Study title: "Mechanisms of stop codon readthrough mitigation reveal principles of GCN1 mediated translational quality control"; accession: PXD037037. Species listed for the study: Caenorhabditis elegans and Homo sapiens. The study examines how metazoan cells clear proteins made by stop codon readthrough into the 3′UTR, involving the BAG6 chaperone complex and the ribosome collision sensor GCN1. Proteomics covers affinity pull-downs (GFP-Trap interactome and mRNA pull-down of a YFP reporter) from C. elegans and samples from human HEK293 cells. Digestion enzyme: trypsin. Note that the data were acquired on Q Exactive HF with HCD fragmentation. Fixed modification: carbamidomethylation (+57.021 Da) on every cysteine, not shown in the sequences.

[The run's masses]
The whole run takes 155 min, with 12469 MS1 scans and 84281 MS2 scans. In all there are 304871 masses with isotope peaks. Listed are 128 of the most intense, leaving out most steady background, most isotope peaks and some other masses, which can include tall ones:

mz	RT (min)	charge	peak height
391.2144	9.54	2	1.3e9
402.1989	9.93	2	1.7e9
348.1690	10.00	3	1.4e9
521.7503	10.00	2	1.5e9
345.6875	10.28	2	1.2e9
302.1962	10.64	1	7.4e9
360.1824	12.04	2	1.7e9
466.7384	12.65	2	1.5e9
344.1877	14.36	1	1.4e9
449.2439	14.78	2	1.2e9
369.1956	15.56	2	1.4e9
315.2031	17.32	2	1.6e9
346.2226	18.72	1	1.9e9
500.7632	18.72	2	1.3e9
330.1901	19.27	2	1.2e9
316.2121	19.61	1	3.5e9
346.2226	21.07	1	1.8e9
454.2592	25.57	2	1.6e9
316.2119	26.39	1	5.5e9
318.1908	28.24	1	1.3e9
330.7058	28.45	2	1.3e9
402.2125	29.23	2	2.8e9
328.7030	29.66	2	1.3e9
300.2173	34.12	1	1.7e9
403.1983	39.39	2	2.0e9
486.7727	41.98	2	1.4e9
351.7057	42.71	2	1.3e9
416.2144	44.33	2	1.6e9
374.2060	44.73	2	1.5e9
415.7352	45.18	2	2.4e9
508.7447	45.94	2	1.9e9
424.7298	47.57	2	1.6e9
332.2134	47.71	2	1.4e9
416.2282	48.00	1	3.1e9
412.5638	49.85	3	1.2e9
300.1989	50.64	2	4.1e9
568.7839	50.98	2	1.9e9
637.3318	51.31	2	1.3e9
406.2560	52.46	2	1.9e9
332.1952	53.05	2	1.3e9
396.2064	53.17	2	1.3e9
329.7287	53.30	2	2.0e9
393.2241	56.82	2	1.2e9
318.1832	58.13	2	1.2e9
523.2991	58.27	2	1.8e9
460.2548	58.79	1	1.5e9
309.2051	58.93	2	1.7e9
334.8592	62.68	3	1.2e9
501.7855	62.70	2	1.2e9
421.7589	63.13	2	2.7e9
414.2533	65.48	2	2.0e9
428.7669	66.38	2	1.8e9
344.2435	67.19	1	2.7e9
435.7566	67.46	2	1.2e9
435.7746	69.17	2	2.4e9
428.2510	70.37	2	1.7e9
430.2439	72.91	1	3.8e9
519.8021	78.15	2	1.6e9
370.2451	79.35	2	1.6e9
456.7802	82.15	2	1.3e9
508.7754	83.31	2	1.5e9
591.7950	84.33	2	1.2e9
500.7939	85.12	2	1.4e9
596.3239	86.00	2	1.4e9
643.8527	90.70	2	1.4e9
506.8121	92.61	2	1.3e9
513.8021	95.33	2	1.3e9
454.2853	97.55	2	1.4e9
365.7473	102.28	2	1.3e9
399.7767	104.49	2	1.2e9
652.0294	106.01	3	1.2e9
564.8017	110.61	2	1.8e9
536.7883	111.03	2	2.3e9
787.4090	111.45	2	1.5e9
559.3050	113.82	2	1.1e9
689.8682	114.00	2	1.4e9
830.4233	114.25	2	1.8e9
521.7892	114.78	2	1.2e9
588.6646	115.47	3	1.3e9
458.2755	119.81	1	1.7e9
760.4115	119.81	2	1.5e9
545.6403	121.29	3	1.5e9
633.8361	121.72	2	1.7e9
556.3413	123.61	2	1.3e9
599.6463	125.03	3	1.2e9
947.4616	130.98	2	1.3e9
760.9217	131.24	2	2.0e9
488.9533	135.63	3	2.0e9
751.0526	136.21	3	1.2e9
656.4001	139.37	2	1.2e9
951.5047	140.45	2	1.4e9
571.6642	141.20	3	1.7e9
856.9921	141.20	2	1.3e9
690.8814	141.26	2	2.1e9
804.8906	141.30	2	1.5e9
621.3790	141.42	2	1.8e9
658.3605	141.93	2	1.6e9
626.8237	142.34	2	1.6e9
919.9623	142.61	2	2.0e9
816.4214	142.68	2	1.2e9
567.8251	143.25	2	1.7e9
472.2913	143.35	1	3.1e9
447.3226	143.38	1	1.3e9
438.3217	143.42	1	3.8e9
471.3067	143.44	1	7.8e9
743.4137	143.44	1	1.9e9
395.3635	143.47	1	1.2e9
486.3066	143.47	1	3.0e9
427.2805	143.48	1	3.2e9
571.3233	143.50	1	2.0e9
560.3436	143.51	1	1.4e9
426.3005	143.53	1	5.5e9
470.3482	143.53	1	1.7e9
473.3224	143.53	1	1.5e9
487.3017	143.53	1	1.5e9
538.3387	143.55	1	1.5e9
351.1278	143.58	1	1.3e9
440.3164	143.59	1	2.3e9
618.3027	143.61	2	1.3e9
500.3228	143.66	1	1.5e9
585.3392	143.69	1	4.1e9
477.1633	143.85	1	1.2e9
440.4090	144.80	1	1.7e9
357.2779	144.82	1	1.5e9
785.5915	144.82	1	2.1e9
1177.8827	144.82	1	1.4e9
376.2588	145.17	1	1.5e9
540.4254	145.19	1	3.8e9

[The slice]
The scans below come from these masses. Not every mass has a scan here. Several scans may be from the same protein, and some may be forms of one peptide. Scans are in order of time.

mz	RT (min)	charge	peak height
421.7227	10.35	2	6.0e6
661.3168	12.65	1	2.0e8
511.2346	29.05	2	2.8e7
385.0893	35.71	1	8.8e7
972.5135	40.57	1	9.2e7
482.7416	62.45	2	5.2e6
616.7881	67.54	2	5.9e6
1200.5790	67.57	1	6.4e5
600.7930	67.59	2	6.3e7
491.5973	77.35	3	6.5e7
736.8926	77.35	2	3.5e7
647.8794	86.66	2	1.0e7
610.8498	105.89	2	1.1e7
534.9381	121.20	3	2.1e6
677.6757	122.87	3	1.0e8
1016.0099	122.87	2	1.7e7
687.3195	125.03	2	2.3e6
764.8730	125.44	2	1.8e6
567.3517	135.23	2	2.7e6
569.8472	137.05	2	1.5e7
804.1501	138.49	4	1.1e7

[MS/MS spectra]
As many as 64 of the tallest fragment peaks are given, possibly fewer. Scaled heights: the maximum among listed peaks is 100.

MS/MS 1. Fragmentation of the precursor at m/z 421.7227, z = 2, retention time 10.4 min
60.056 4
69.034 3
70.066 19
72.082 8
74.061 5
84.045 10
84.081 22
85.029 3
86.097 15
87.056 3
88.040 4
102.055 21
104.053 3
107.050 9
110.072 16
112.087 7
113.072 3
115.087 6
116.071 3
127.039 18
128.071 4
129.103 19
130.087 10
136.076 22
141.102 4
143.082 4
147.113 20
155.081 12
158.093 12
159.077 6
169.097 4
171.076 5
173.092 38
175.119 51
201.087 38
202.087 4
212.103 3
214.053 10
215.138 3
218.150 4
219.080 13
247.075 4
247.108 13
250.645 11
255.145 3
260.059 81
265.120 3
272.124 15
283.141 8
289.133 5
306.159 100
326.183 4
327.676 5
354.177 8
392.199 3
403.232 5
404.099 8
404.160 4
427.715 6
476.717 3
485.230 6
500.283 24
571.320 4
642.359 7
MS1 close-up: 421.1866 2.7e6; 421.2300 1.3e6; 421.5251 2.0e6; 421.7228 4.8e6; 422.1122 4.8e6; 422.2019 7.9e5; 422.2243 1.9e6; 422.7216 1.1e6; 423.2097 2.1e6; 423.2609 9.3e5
Explained peaks: {"imm. P": 70.066, "imm. E-H2O": 84.045, "imm. K-NH3": 84.081, "imm. E": 102.055, "y1-H2O": 129.103, "y1-NH3": 130.087, "y1": 147.113, "a2": 173.092, "b2": 201.087, "int. PGG": 212.103, "y2": 218.150, "y6 2+": 250.645, "b3": 272.124, "int. APGG": 283.141, "int. PGGAA": 354.177, "y5": 403.232, "y6": 500.283, "y7": 571.320, "y8": 642.359}
Potential peptides:
1) AEAAPGGAAK (prob. 99%)
Protein: SWI/SNF complex subunit SMARCC2 (swsn-1, H8ESF3)

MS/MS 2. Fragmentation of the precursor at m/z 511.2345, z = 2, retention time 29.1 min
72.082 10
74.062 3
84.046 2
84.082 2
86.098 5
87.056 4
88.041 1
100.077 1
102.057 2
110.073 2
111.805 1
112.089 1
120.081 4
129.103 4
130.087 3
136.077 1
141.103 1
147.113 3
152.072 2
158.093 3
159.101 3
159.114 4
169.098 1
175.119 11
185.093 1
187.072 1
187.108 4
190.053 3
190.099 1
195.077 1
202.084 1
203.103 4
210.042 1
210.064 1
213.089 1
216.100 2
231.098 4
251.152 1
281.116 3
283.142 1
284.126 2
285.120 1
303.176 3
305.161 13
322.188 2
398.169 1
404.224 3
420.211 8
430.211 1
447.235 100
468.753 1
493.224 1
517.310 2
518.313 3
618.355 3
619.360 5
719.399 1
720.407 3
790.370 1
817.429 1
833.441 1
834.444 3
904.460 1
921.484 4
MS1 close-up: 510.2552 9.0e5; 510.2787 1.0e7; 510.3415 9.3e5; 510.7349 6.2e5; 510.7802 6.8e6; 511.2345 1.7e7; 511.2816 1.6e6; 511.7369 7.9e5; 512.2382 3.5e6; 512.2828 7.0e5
Explained peaks: none made
Potential peptides: unknown

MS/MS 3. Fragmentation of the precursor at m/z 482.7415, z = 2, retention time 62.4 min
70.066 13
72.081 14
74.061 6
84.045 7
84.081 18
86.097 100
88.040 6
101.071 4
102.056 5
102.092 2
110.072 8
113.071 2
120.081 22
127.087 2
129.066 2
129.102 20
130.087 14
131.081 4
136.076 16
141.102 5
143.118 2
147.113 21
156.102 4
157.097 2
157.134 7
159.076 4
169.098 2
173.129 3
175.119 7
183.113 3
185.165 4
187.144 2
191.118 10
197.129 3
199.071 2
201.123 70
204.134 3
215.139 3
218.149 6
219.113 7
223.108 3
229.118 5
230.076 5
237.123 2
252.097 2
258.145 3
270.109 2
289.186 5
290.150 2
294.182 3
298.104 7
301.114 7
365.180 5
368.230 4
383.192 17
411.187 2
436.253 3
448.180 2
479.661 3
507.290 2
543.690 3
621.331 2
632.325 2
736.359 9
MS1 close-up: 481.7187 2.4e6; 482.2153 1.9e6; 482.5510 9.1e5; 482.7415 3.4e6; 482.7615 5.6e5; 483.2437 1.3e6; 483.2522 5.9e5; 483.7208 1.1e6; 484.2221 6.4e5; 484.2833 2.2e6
Explained peaks: {"imm. K-NH3": 84.081, "imm. L/I": 86.097, "a1": 88.040, "imm. F": 120.081, "y1-H2O": 129.102, "y1-NH3": 130.087, "y1": 147.113, "int. AF-CO": 191.118, "a2": 201.123, "y2": 218.149, "int. AF": 219.113, "b2": 229.118, "int. DN": 230.076, "y3": 289.186, "int. AFA": 290.150, "int. DNA": 301.114, "y4": 436.253, "int. DNAF": 448.180, "y5": 507.290, "y6": 621.331, "y7": 736.359}
Potential peptides:
1) DIDNAFAAK (prob. 99%)
Protein: B-box type zinc finger protein ncl-1 (ncl-1, P34611)

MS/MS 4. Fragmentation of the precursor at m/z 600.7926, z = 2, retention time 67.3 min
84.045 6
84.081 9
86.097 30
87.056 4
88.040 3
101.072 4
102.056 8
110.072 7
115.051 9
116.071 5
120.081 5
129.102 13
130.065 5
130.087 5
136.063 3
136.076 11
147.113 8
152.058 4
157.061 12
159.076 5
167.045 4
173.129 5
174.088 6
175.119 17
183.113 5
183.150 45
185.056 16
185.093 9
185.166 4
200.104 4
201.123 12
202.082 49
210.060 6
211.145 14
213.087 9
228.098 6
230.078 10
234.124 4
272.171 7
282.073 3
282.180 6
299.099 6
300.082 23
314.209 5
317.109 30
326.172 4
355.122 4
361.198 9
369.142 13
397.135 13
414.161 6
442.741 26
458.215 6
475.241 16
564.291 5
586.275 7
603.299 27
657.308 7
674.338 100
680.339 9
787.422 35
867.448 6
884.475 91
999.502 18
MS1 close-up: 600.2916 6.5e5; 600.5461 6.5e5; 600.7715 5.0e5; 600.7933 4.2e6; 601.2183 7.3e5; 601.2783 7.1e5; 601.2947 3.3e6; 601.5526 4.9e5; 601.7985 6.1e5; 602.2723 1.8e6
Explained peaks: {"imm. Q-NH3": 84.045, "imm. L/I": 86.097, "imm. N": 87.056, "imm. D": 88.040, "imm. Q": 101.072, "a2": 174.088, "y1": 175.119, "int. PI-CO": 183.150, "b2-NH3": 185.056, "int. DP-CO": 185.093, "int. AQ": 200.104, "b2": 202.082, "int. PI": 211.145, "int. DP": 213.087, "int. ND": 230.078, "int. PIA": 282.180, "b3-H2O": 299.099, "b3-NH3": 300.082, "b3": 317.109, "int. DPI": 326.172, "y2": 361.198, "b4-NH3": 397.135, "b4": 414.161, "y7 2+": 442.741, "y3-NH3": 458.215, "y3": 475.241, "y4-NH3": 586.275, "y4": 603.299, "y5-NH3": 657.308, "y5": 674.338, "y6": 787.422, "y7-NH3": 867.448, "y7": 884.475, "y8": 999.502}
Potential peptides:
1) SNDPIAQNWR (prob. 99%)
Protein: Uncharacterized protein K12H4.5 (K12H4.5, P34526)

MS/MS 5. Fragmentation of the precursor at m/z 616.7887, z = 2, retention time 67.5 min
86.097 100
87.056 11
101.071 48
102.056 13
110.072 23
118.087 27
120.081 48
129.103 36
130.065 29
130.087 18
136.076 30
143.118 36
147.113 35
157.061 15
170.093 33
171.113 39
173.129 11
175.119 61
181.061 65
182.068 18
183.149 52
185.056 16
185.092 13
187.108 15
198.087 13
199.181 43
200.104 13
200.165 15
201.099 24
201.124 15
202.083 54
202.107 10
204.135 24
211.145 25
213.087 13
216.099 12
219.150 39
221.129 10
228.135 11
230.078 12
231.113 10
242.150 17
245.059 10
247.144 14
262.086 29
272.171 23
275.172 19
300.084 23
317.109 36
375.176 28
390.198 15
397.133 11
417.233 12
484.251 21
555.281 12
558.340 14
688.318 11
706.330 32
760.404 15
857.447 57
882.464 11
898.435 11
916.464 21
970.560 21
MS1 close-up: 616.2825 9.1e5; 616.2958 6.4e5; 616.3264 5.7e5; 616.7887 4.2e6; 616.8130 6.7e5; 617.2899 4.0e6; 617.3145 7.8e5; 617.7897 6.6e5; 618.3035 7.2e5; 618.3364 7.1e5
Explained peaks: {"imm. L/I": 86.097, "imm. N": 87.056, "imm. Q": 101.071, "y1": 175.119, "b2-NH3": 185.056, "b2": 202.083, "b3-NH3": 300.084, "b3": 317.109, "y2-H2O": 375.176, "b4-NH3": 397.133, "y5": 706.330, "y7": 916.464}
Potential peptides:
1) SNDPIAQNW[+31.9898]R (prob. 35%)
Protein: Uncharacterized protein K12H4.5 (K12H4.5, P34526), if the peptide is right

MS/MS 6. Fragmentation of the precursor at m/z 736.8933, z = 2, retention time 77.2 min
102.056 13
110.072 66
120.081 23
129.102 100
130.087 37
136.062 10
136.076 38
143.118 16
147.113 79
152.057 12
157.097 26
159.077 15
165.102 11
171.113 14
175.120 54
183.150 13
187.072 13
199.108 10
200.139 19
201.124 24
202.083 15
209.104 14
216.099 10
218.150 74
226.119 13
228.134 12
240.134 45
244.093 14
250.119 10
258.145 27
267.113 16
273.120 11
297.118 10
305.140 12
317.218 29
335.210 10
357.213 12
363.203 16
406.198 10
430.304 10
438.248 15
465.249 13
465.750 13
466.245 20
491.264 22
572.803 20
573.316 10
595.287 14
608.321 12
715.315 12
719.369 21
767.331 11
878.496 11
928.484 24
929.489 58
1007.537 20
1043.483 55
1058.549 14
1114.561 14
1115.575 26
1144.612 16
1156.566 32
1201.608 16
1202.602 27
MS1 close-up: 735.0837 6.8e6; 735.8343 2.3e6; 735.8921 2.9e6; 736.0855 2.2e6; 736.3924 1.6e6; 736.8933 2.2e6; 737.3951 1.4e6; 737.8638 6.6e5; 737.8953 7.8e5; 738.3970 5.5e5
Explained peaks: {"imm. E": 102.056, "imm. H": 110.072, "y1-H2O": 129.102, "y1-NH3": 130.087, "imm. Y": 136.076, "int. VA-CO": 143.118, "y1": 147.113, "b2": 159.077, "int. VA": 171.113, "int. EG": 187.072, "y2-H2O": 200.139, "y2-NH3": 201.124, "int. AH": 209.104, "y2": 218.150, "b3-H2O": 240.134, "b3": 258.145, "y3": 317.218, "y4": 430.304, "a5": 438.248, "b5": 466.245, "y10 2+": 572.803, "b6": 595.287, "y11 2+": 608.321, "b8": 767.331, "y8": 878.496, "y9": 1007.537, "b10": 1043.483, "y10": 1144.612, "b11": 1156.566}
Potential peptides:
1) GTVAHEGDYLLVAK (prob. 99%)
Protein: Glyceraldehyde-3-phosphate dehydrogenase 2 (gpd-2, P17329) (or a close relative)

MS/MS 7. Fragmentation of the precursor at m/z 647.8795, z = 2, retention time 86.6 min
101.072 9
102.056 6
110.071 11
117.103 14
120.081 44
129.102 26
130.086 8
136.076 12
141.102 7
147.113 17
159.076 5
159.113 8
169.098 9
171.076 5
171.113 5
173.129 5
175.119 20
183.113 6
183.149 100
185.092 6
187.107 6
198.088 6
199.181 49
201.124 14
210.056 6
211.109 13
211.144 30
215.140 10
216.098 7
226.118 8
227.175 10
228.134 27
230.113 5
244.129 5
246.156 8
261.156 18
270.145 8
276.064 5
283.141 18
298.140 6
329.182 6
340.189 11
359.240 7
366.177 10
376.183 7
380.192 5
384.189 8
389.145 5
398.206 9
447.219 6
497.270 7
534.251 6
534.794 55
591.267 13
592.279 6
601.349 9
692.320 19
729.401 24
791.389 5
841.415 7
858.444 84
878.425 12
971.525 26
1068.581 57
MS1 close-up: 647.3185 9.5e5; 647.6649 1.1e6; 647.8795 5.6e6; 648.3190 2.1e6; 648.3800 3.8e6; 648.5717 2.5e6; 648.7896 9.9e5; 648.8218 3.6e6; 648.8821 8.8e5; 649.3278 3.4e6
Explained peaks: {"imm. Q": 101.072, "imm. E": 102.056, "y1": 175.119, "a2": 199.181, "b2": 227.175, "y2": 246.156, "int. PIE": 340.189, "y3": 359.240, "y9 2+": 534.794, "y6": 729.401, "y7-NH3": 841.415, "y7": 858.444, "y8": 971.525, "y9": 1068.581}
Potential peptides:
1) IIPIEQNQLAR (prob. 99%)
Protein: B-box type zinc finger protein ncl-1 (ncl-1, P34611)

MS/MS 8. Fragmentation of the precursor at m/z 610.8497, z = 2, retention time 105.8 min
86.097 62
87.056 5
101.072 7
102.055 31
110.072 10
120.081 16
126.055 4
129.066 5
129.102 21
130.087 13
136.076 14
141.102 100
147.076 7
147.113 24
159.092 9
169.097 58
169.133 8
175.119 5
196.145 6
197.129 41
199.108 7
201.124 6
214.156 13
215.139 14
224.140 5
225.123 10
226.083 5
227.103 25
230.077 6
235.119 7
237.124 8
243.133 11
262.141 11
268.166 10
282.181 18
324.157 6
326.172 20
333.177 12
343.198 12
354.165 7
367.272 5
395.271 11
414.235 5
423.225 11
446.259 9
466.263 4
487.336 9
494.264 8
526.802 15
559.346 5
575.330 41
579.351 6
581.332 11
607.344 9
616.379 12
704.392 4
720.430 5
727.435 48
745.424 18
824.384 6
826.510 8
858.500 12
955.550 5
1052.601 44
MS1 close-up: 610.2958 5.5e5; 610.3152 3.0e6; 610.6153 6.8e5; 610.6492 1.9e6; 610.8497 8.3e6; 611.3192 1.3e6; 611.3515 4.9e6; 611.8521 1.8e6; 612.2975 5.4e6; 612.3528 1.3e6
Explained peaks: {"imm. L/I": 86.097, "imm. E": 102.055, "y1-H2O": 129.102, "y1-NH3": 130.087, "a2": 141.102, "y1": 147.113, "b2": 169.097, "int. VP-CO": 169.133, "int. VP": 197.129, "int. PE-CO": 199.108, "int. PE": 227.103, "y2": 262.141, "int. VPA": 268.166, "int. PAL": 282.181, "int. PPE": 324.157, "int. PEV": 326.172, "y3": 333.177, "int. PPEV": 423.225, "y4": 446.259, "a5": 466.263, "b5": 494.264, "y10 2+": 526.802, "y5": 559.346, "y11 2+": 575.330, "int. PALIAD": 581.332, "int. PEVPAL": 607.344, "y7": 727.435, "y8": 826.510, "y9": 955.550, "y10": 1052.601}
Potential peptides:
1) APPEVPALIADK (prob. 99%)
Protein: Serine/threonine-protein kinase plk-1 (plk-1, P34331)

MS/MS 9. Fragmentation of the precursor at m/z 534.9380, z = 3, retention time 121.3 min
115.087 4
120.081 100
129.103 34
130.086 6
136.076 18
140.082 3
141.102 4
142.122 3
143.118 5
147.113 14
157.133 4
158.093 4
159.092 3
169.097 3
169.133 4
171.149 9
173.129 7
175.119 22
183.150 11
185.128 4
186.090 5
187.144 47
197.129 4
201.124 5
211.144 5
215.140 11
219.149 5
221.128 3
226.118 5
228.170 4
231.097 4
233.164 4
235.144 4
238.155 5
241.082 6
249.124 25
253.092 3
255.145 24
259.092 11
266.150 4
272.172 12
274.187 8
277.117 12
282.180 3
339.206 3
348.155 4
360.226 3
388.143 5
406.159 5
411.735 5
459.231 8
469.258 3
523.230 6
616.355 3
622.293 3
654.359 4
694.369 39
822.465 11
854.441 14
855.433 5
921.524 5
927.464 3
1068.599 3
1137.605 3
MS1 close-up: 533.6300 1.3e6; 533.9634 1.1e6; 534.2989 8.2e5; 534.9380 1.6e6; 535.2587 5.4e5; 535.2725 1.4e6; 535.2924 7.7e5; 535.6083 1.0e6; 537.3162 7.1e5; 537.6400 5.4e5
Explained peaks: {"imm. F": 120.081, "y1-NH3": 158.093, "y1": 175.119, "a2": 249.124, "b2": 277.117, "b3-H2O": 388.143, "b3": 406.159, "y6 2+": 411.735, "y3": 469.258, "y5": 694.369, "y6": 822.465, "y7": 921.524, "y8": 1068.599}
Potential peptides:
1) FEEEFVKPQFFR (prob. 99%)
Protein: Cytoplasmic aconitate hydratase (aco-1, Q23500)

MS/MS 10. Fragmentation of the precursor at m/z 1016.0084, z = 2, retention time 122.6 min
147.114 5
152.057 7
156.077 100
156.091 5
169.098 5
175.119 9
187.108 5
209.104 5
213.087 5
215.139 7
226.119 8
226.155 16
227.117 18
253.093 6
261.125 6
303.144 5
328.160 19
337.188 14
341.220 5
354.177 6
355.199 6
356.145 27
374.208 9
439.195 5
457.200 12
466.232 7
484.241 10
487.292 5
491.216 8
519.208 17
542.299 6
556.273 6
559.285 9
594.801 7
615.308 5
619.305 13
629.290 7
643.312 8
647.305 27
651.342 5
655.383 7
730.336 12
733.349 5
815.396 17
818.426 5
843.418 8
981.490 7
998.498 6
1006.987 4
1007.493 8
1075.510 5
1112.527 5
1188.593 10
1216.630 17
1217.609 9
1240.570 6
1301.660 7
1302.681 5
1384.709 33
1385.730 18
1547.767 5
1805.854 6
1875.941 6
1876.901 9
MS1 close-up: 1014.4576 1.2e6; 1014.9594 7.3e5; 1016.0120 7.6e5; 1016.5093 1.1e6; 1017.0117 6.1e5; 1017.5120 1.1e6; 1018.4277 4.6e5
Explained peaks: {"y1": 156.077, "int. PA": 169.098, "int. SV": 187.108, "y2-H2O": 209.104, "b2": 226.155, "y2": 227.117, "int. YP": 261.125, "y3": 328.160, "b3-H2O": 337.188, "b3": 355.199, "int. PEE": 356.145, "int. PYL": 374.208, "y4-H2O": 439.195, "y4": 457.200, "b4-H2O": 466.232, "b4": 484.241, "int. PYLL": 487.292, "int. PEEY": 519.208, "int. PAPYL": 542.299, "y5": 556.273, "b10 2+": 594.801, "a5": 619.305, "b5-H2O": 629.290, "y6": 643.312, "b5": 647.305, "b11 2+": 651.342, "int. PAPYLL": 655.383, "y7": 730.336, "b7": 815.396, "y8": 843.418, "p-H2O 2+": 1006.987, "p-NH3 2+": 1007.493, "b9": 1075.510, "b10": 1188.593, "y11": 1216.630, "b11": 1301.660, "y13": 1384.709, "y14": 1547.767, "y16": 1805.854, "b17": 1875.941}
Potential peptides:
1) KPEEYPAPYLLSSVETAH (prob. 98%)
Protein: Uncharacterized protein K12H4.5 (K12H4.5, P34526)

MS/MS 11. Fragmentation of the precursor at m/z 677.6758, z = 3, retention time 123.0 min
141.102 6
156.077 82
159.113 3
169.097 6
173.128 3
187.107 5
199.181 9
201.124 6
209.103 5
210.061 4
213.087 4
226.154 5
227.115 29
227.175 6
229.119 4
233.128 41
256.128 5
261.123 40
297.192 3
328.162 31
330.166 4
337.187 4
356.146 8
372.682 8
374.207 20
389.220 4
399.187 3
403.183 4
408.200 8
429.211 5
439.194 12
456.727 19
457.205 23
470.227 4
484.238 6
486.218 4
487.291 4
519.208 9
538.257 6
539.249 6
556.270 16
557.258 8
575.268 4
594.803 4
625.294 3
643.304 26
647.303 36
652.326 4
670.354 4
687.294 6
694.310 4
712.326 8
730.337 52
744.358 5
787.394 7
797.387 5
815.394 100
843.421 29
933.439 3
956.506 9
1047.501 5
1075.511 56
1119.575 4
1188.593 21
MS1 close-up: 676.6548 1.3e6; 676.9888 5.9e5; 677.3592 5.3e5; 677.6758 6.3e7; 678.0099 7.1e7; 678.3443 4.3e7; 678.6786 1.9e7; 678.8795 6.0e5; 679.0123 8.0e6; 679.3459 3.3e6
Same neutral mass as scan 10, in a different charge state and at about the same time. Recurring here: scan 10's y1, y2, y3, y4, y5, y6, y7 and y8.
Explained peaks: {"y1": 156.077, "int. SV-CO": 159.113, "b3-H2O 2+": 169.097, "int. LS-CO": 173.128, "int. SV": 187.107, "int. LL-CO": 199.181, "int. LS": 201.124, "y2-H2O": 209.103, "b2": 226.154, "y2": 227.115, "int. LL": 227.175, "int. VE": 229.119, "int. YP-CO": 233.128, "int. YP": 261.123, "y3": 328.162, "int. VET": 330.166, "b3-H2O": 337.187, "int. PEE": 356.146, "b6 2+": 372.682, "int. PYL": 374.207, "int. SSVE": 403.183, "b7 2+": 408.200, "int. YPAP": 429.211, "y4-H2O": 439.194, "b8 2+": 456.727, "y4": 457.205, "b4": 484.238, "int. PYLL": 487.291, "int. PEEY": 519.208, "b9 2+": 538.257, "y5": 556.270, "b10 2+": 594.803, "y6-H2O": 625.294, "y6": 643.304, "b5": 647.303, "int. PEEYPA": 687.294, "y7-H2O": 712.326, "y7": 730.337, "b6": 744.358, "a7": 787.394, "b7-H2O": 797.387, "b7": 815.394, "y8": 843.421, "y9": 956.506, "b9": 1075.511, "y10": 1119.575, "b10": 1188.593}
Potential peptides:
1) KPEEYPAPYLLSSVETAH (prob. 99%)
Protein: Uncharacterized protein K12H4.5 (K12H4.5, P34526)

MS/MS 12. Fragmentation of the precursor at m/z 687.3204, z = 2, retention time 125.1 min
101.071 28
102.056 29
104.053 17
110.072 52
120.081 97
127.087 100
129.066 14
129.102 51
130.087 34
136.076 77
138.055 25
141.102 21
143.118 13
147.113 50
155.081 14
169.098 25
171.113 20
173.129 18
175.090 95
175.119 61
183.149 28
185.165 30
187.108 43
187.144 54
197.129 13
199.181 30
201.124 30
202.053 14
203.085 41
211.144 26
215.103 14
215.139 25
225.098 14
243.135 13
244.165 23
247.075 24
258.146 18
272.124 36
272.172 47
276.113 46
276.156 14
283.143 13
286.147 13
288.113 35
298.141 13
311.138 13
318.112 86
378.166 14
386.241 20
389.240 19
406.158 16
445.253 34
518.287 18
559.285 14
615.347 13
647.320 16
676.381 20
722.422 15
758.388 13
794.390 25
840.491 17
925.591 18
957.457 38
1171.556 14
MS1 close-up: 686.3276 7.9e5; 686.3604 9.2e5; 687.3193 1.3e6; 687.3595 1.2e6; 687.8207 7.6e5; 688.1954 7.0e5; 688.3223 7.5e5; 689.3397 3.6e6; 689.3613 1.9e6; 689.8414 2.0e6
Explained peaks: {"imm. E": 102.056, "imm. M": 104.053, "imm. F": 120.081, "y1-H2O": 129.102, "y1-NH3": 130.087, "imm. Y": 136.076, "y1": 147.113, "a2": 175.090, "b2": 203.085, "y2-H2O": 258.146, "y2": 276.156, "b3": 318.112, "int. DVY": 378.166, "y3": 389.240, "y4": 518.287, "y5": 647.320, "y6": 794.390, "y7": 957.457, "y9": 1171.556}
Potential peptides:
1) AMDVYFEELEK (prob. 99%)
Protein: Ankyrin repeat-containing protein F37A4.4 (F37A4.4, P41882)

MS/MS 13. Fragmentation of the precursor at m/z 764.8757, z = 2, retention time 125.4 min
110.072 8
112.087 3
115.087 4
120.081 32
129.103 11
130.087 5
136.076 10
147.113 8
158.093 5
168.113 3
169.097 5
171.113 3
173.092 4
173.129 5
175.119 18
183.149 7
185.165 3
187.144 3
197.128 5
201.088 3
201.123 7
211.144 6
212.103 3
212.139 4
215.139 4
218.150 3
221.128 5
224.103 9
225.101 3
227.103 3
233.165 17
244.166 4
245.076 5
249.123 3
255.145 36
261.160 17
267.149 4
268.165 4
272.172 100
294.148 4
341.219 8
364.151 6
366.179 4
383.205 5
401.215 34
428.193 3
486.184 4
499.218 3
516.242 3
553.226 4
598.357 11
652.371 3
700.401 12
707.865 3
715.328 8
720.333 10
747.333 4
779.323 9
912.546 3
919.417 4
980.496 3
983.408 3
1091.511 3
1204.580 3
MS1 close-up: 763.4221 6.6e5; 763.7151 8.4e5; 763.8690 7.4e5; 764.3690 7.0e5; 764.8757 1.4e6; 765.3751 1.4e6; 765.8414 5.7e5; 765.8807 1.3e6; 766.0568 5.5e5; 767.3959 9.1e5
Explained peaks: {"imm. F": 120.081, "y1-H2O": 129.103, "y1-NH3": 130.087, "y1": 147.113, "a2": 233.165, "b2": 261.160, "y2": 294.148, "y5": 553.226, "y7-CH4SO": 715.328, "y7": 779.323, "y9-CH4SO": 919.417, "y9": 983.408, "y12-CH4SO": 1204.580}
Potential peptides:
1) LFLTAGFPESGDM[+15.9949]K (prob. 90%)
Protein: Ankyrin repeat-containing protein F37A4.4 (F37A4.4, P41882)

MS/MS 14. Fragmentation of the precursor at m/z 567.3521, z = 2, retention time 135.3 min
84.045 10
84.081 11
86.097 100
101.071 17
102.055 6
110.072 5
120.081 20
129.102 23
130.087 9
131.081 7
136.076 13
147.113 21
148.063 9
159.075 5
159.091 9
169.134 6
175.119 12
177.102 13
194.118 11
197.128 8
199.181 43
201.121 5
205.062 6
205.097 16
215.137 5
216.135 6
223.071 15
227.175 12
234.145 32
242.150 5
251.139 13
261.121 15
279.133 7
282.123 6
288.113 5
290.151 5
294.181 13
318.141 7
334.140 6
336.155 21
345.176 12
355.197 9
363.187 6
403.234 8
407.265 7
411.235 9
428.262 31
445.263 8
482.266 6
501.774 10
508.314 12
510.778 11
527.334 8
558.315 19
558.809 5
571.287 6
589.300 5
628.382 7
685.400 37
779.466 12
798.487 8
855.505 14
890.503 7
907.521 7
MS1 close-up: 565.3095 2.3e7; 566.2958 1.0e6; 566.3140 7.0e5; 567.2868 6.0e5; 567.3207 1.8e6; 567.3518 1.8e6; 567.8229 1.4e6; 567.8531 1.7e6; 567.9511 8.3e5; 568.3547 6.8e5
Explained peaks: {"imm. Q-NH3": 84.045, "imm. K-NH3": 84.081, "imm. L/I": 86.097, "imm. Q": 101.071, "imm. F": 120.081, "y1-H2O": 129.102, "y1-NH3": 130.087, "y1": 147.113, "a2": 199.181, "b2": 227.175, "y2": 294.181, "y3": 407.265, "y8-H2O 2+": 445.263, "y4": 508.314, "y7": 779.466, "y8-NH3": 890.503, "y8": 907.521}
Potential peptides:
1) LLQSAITLFK (prob. 99%)
Protein: Ankyrin repeat-containing protein F37A4.4 (F37A4.4, P41882)

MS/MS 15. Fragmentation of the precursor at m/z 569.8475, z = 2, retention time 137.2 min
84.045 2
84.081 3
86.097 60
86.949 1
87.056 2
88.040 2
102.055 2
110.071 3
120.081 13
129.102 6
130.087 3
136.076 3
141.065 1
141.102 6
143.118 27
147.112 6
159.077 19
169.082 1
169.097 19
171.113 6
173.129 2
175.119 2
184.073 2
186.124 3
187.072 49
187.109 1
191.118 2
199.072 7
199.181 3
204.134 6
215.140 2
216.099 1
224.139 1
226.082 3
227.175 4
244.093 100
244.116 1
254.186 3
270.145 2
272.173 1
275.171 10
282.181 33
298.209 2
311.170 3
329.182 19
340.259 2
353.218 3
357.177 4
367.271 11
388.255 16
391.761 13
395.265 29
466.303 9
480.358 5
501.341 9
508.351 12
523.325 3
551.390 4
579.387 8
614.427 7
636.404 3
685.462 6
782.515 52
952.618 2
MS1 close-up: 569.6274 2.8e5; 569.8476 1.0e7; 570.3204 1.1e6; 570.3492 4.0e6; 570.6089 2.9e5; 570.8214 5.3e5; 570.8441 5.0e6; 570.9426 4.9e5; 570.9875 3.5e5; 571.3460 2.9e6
Explained peaks: {"imm. K-NH3": 84.081, "imm. L/I": 86.097, "a1": 88.040, "y1-H2O": 129.102, "y1-NH3": 130.087, "int. PA-CO": 141.102, "int. GI-CO": 143.118, "y1": 147.112, "a2": 159.077, "int. PA": 169.097, "int. GI": 171.113, "y2-H2O": 186.124, "b2": 187.072, "y2-NH3": 187.109, "int. II-CO": 199.181, "y2": 204.134, "a3": 216.099, "b3-H2O": 226.082, "int. II": 227.175, "b3": 244.093, "y3": 275.171, "int. IPA": 282.181, "a4": 329.182, "int. IIL": 340.259, "b4": 357.177, "y4": 388.255, "y8 2+": 391.761, "int. IPAI": 395.265, "y5": 501.341, "int. PAIIL": 508.351, "int. PAIILA": 579.387, "y6": 614.427, "y7": 685.462, "y8": 782.515, "y10": 952.618}
Potential peptides:
1) DAGIPAIILAGK (prob. 99%)
Protein: Cytoplasmic aconitate hydratase (aco-1, Q23500)

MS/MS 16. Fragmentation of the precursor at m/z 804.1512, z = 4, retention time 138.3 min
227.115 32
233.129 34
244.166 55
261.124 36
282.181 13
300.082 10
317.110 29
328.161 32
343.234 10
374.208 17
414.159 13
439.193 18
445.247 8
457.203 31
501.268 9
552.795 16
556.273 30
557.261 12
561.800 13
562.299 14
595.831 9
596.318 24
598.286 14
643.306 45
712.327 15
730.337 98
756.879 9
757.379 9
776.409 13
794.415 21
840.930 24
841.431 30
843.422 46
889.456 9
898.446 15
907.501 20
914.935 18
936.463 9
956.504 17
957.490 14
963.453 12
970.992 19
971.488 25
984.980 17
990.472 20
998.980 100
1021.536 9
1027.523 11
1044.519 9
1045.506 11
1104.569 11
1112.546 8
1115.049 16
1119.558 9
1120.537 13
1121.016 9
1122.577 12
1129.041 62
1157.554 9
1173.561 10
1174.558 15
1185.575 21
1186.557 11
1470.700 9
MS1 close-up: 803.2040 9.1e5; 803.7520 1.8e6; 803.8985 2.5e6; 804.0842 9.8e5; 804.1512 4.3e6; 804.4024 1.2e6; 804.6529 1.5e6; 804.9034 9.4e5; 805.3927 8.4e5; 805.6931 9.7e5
Explained peaks: {"y2": 227.115, "int. YP-CO": 233.129, "int. YP": 261.124, "int. PIA": 282.181, "b3-NH3": 300.082, "b3": 317.110, "y3": 328.161, "int. PYL": 374.208, "b4": 414.159, "y4-H2O": 439.193, "int. APYL": 445.247, "y4": 457.203, "y5": 556.273, "b6": 598.286, "y6": 643.306, "y7-H2O": 712.327, "y7": 730.337, "y8": 843.422, "b15 2+": 914.935, "y9": 956.504, "b16 2+": 963.453, "b17-NH3 2+": 990.472, "b17 2+": 998.980, "y10": 1119.558, "b19 2+": 1129.041, "b20 2+": 1185.575}
Potential peptides:
1) SNDPIAQNWRKPEEYPAPYLLSSVETAH selected as M+1 (prob. 99%)
Protein: Uncharacterized protein K12H4.5 (K12H4.5, P34526)

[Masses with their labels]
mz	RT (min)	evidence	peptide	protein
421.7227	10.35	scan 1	AEAAPGGAAK	swsn-1
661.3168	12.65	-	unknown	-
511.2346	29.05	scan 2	unknown	-
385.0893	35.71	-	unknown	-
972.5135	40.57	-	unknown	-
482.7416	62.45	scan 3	DIDNAFAAK	ncl-1
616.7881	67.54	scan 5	SNDPIAQNW[+31.9898]R (only a guess)	K12H4.5, if the peptide is right
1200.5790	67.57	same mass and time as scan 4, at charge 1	SNDPIAQNWR	K12H4.5
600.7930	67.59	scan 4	SNDPIAQNWR	K12H4.5
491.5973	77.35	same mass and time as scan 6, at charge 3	GTVAHEGDYLLVAK	gpd-2 (or a close relative)
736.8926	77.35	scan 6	GTVAHEGDYLLVAK	gpd-2 (or a close relative)
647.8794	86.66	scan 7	IIPIEQNQLAR	ncl-1
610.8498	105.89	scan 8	APPEVPALIADK	plk-1
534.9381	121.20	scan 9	FEEEFVKPQFFR	aco-1
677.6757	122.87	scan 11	KPEEYPAPYLLSSVETAH	K12H4.5
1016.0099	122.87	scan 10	KPEEYPAPYLLSSVETAH	K12H4.5
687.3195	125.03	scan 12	AMDVYFEELEK	F37A4.4
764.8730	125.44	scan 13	LFLTAGFPESGDM[+15.9949]K	F37A4.4
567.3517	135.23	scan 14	LLQSAITLFK	F37A4.4
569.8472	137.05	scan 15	DAGIPAIILAGK	aco-1
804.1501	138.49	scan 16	SNDPIAQNWRKPEEYPAPYLLSSVETAH selected as M+1	K12H4.5

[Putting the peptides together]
- Scans 3 and 7: 2 peptides of B-box type zinc finger protein ncl-1 (ncl-1, P34611). These scans cover residues 332-340 and 463-473 of its 851 residues.
- Scans 4, 10, 11 and 16: 3 peptides of Uncharacterized protein K12H4.5 (K12H4.5, P34526). These scans cover residues 70-97 of its 97 residues. Scan 5 may belong here too.
- Scans 9 and 15: 2 peptides of Cytoplasmic aconitate hydratase (aco-1, Q23500). These scans cover residues 597-608 and 759-770 of its 887 residues.
- Scans 12, 13 and 14: 3 peptides of Ankyrin repeat-containing protein F37A4.4 (F37A4.4, P41882). These scans cover residues 265-274, 285-298 and 438-448 of its 1163 residues.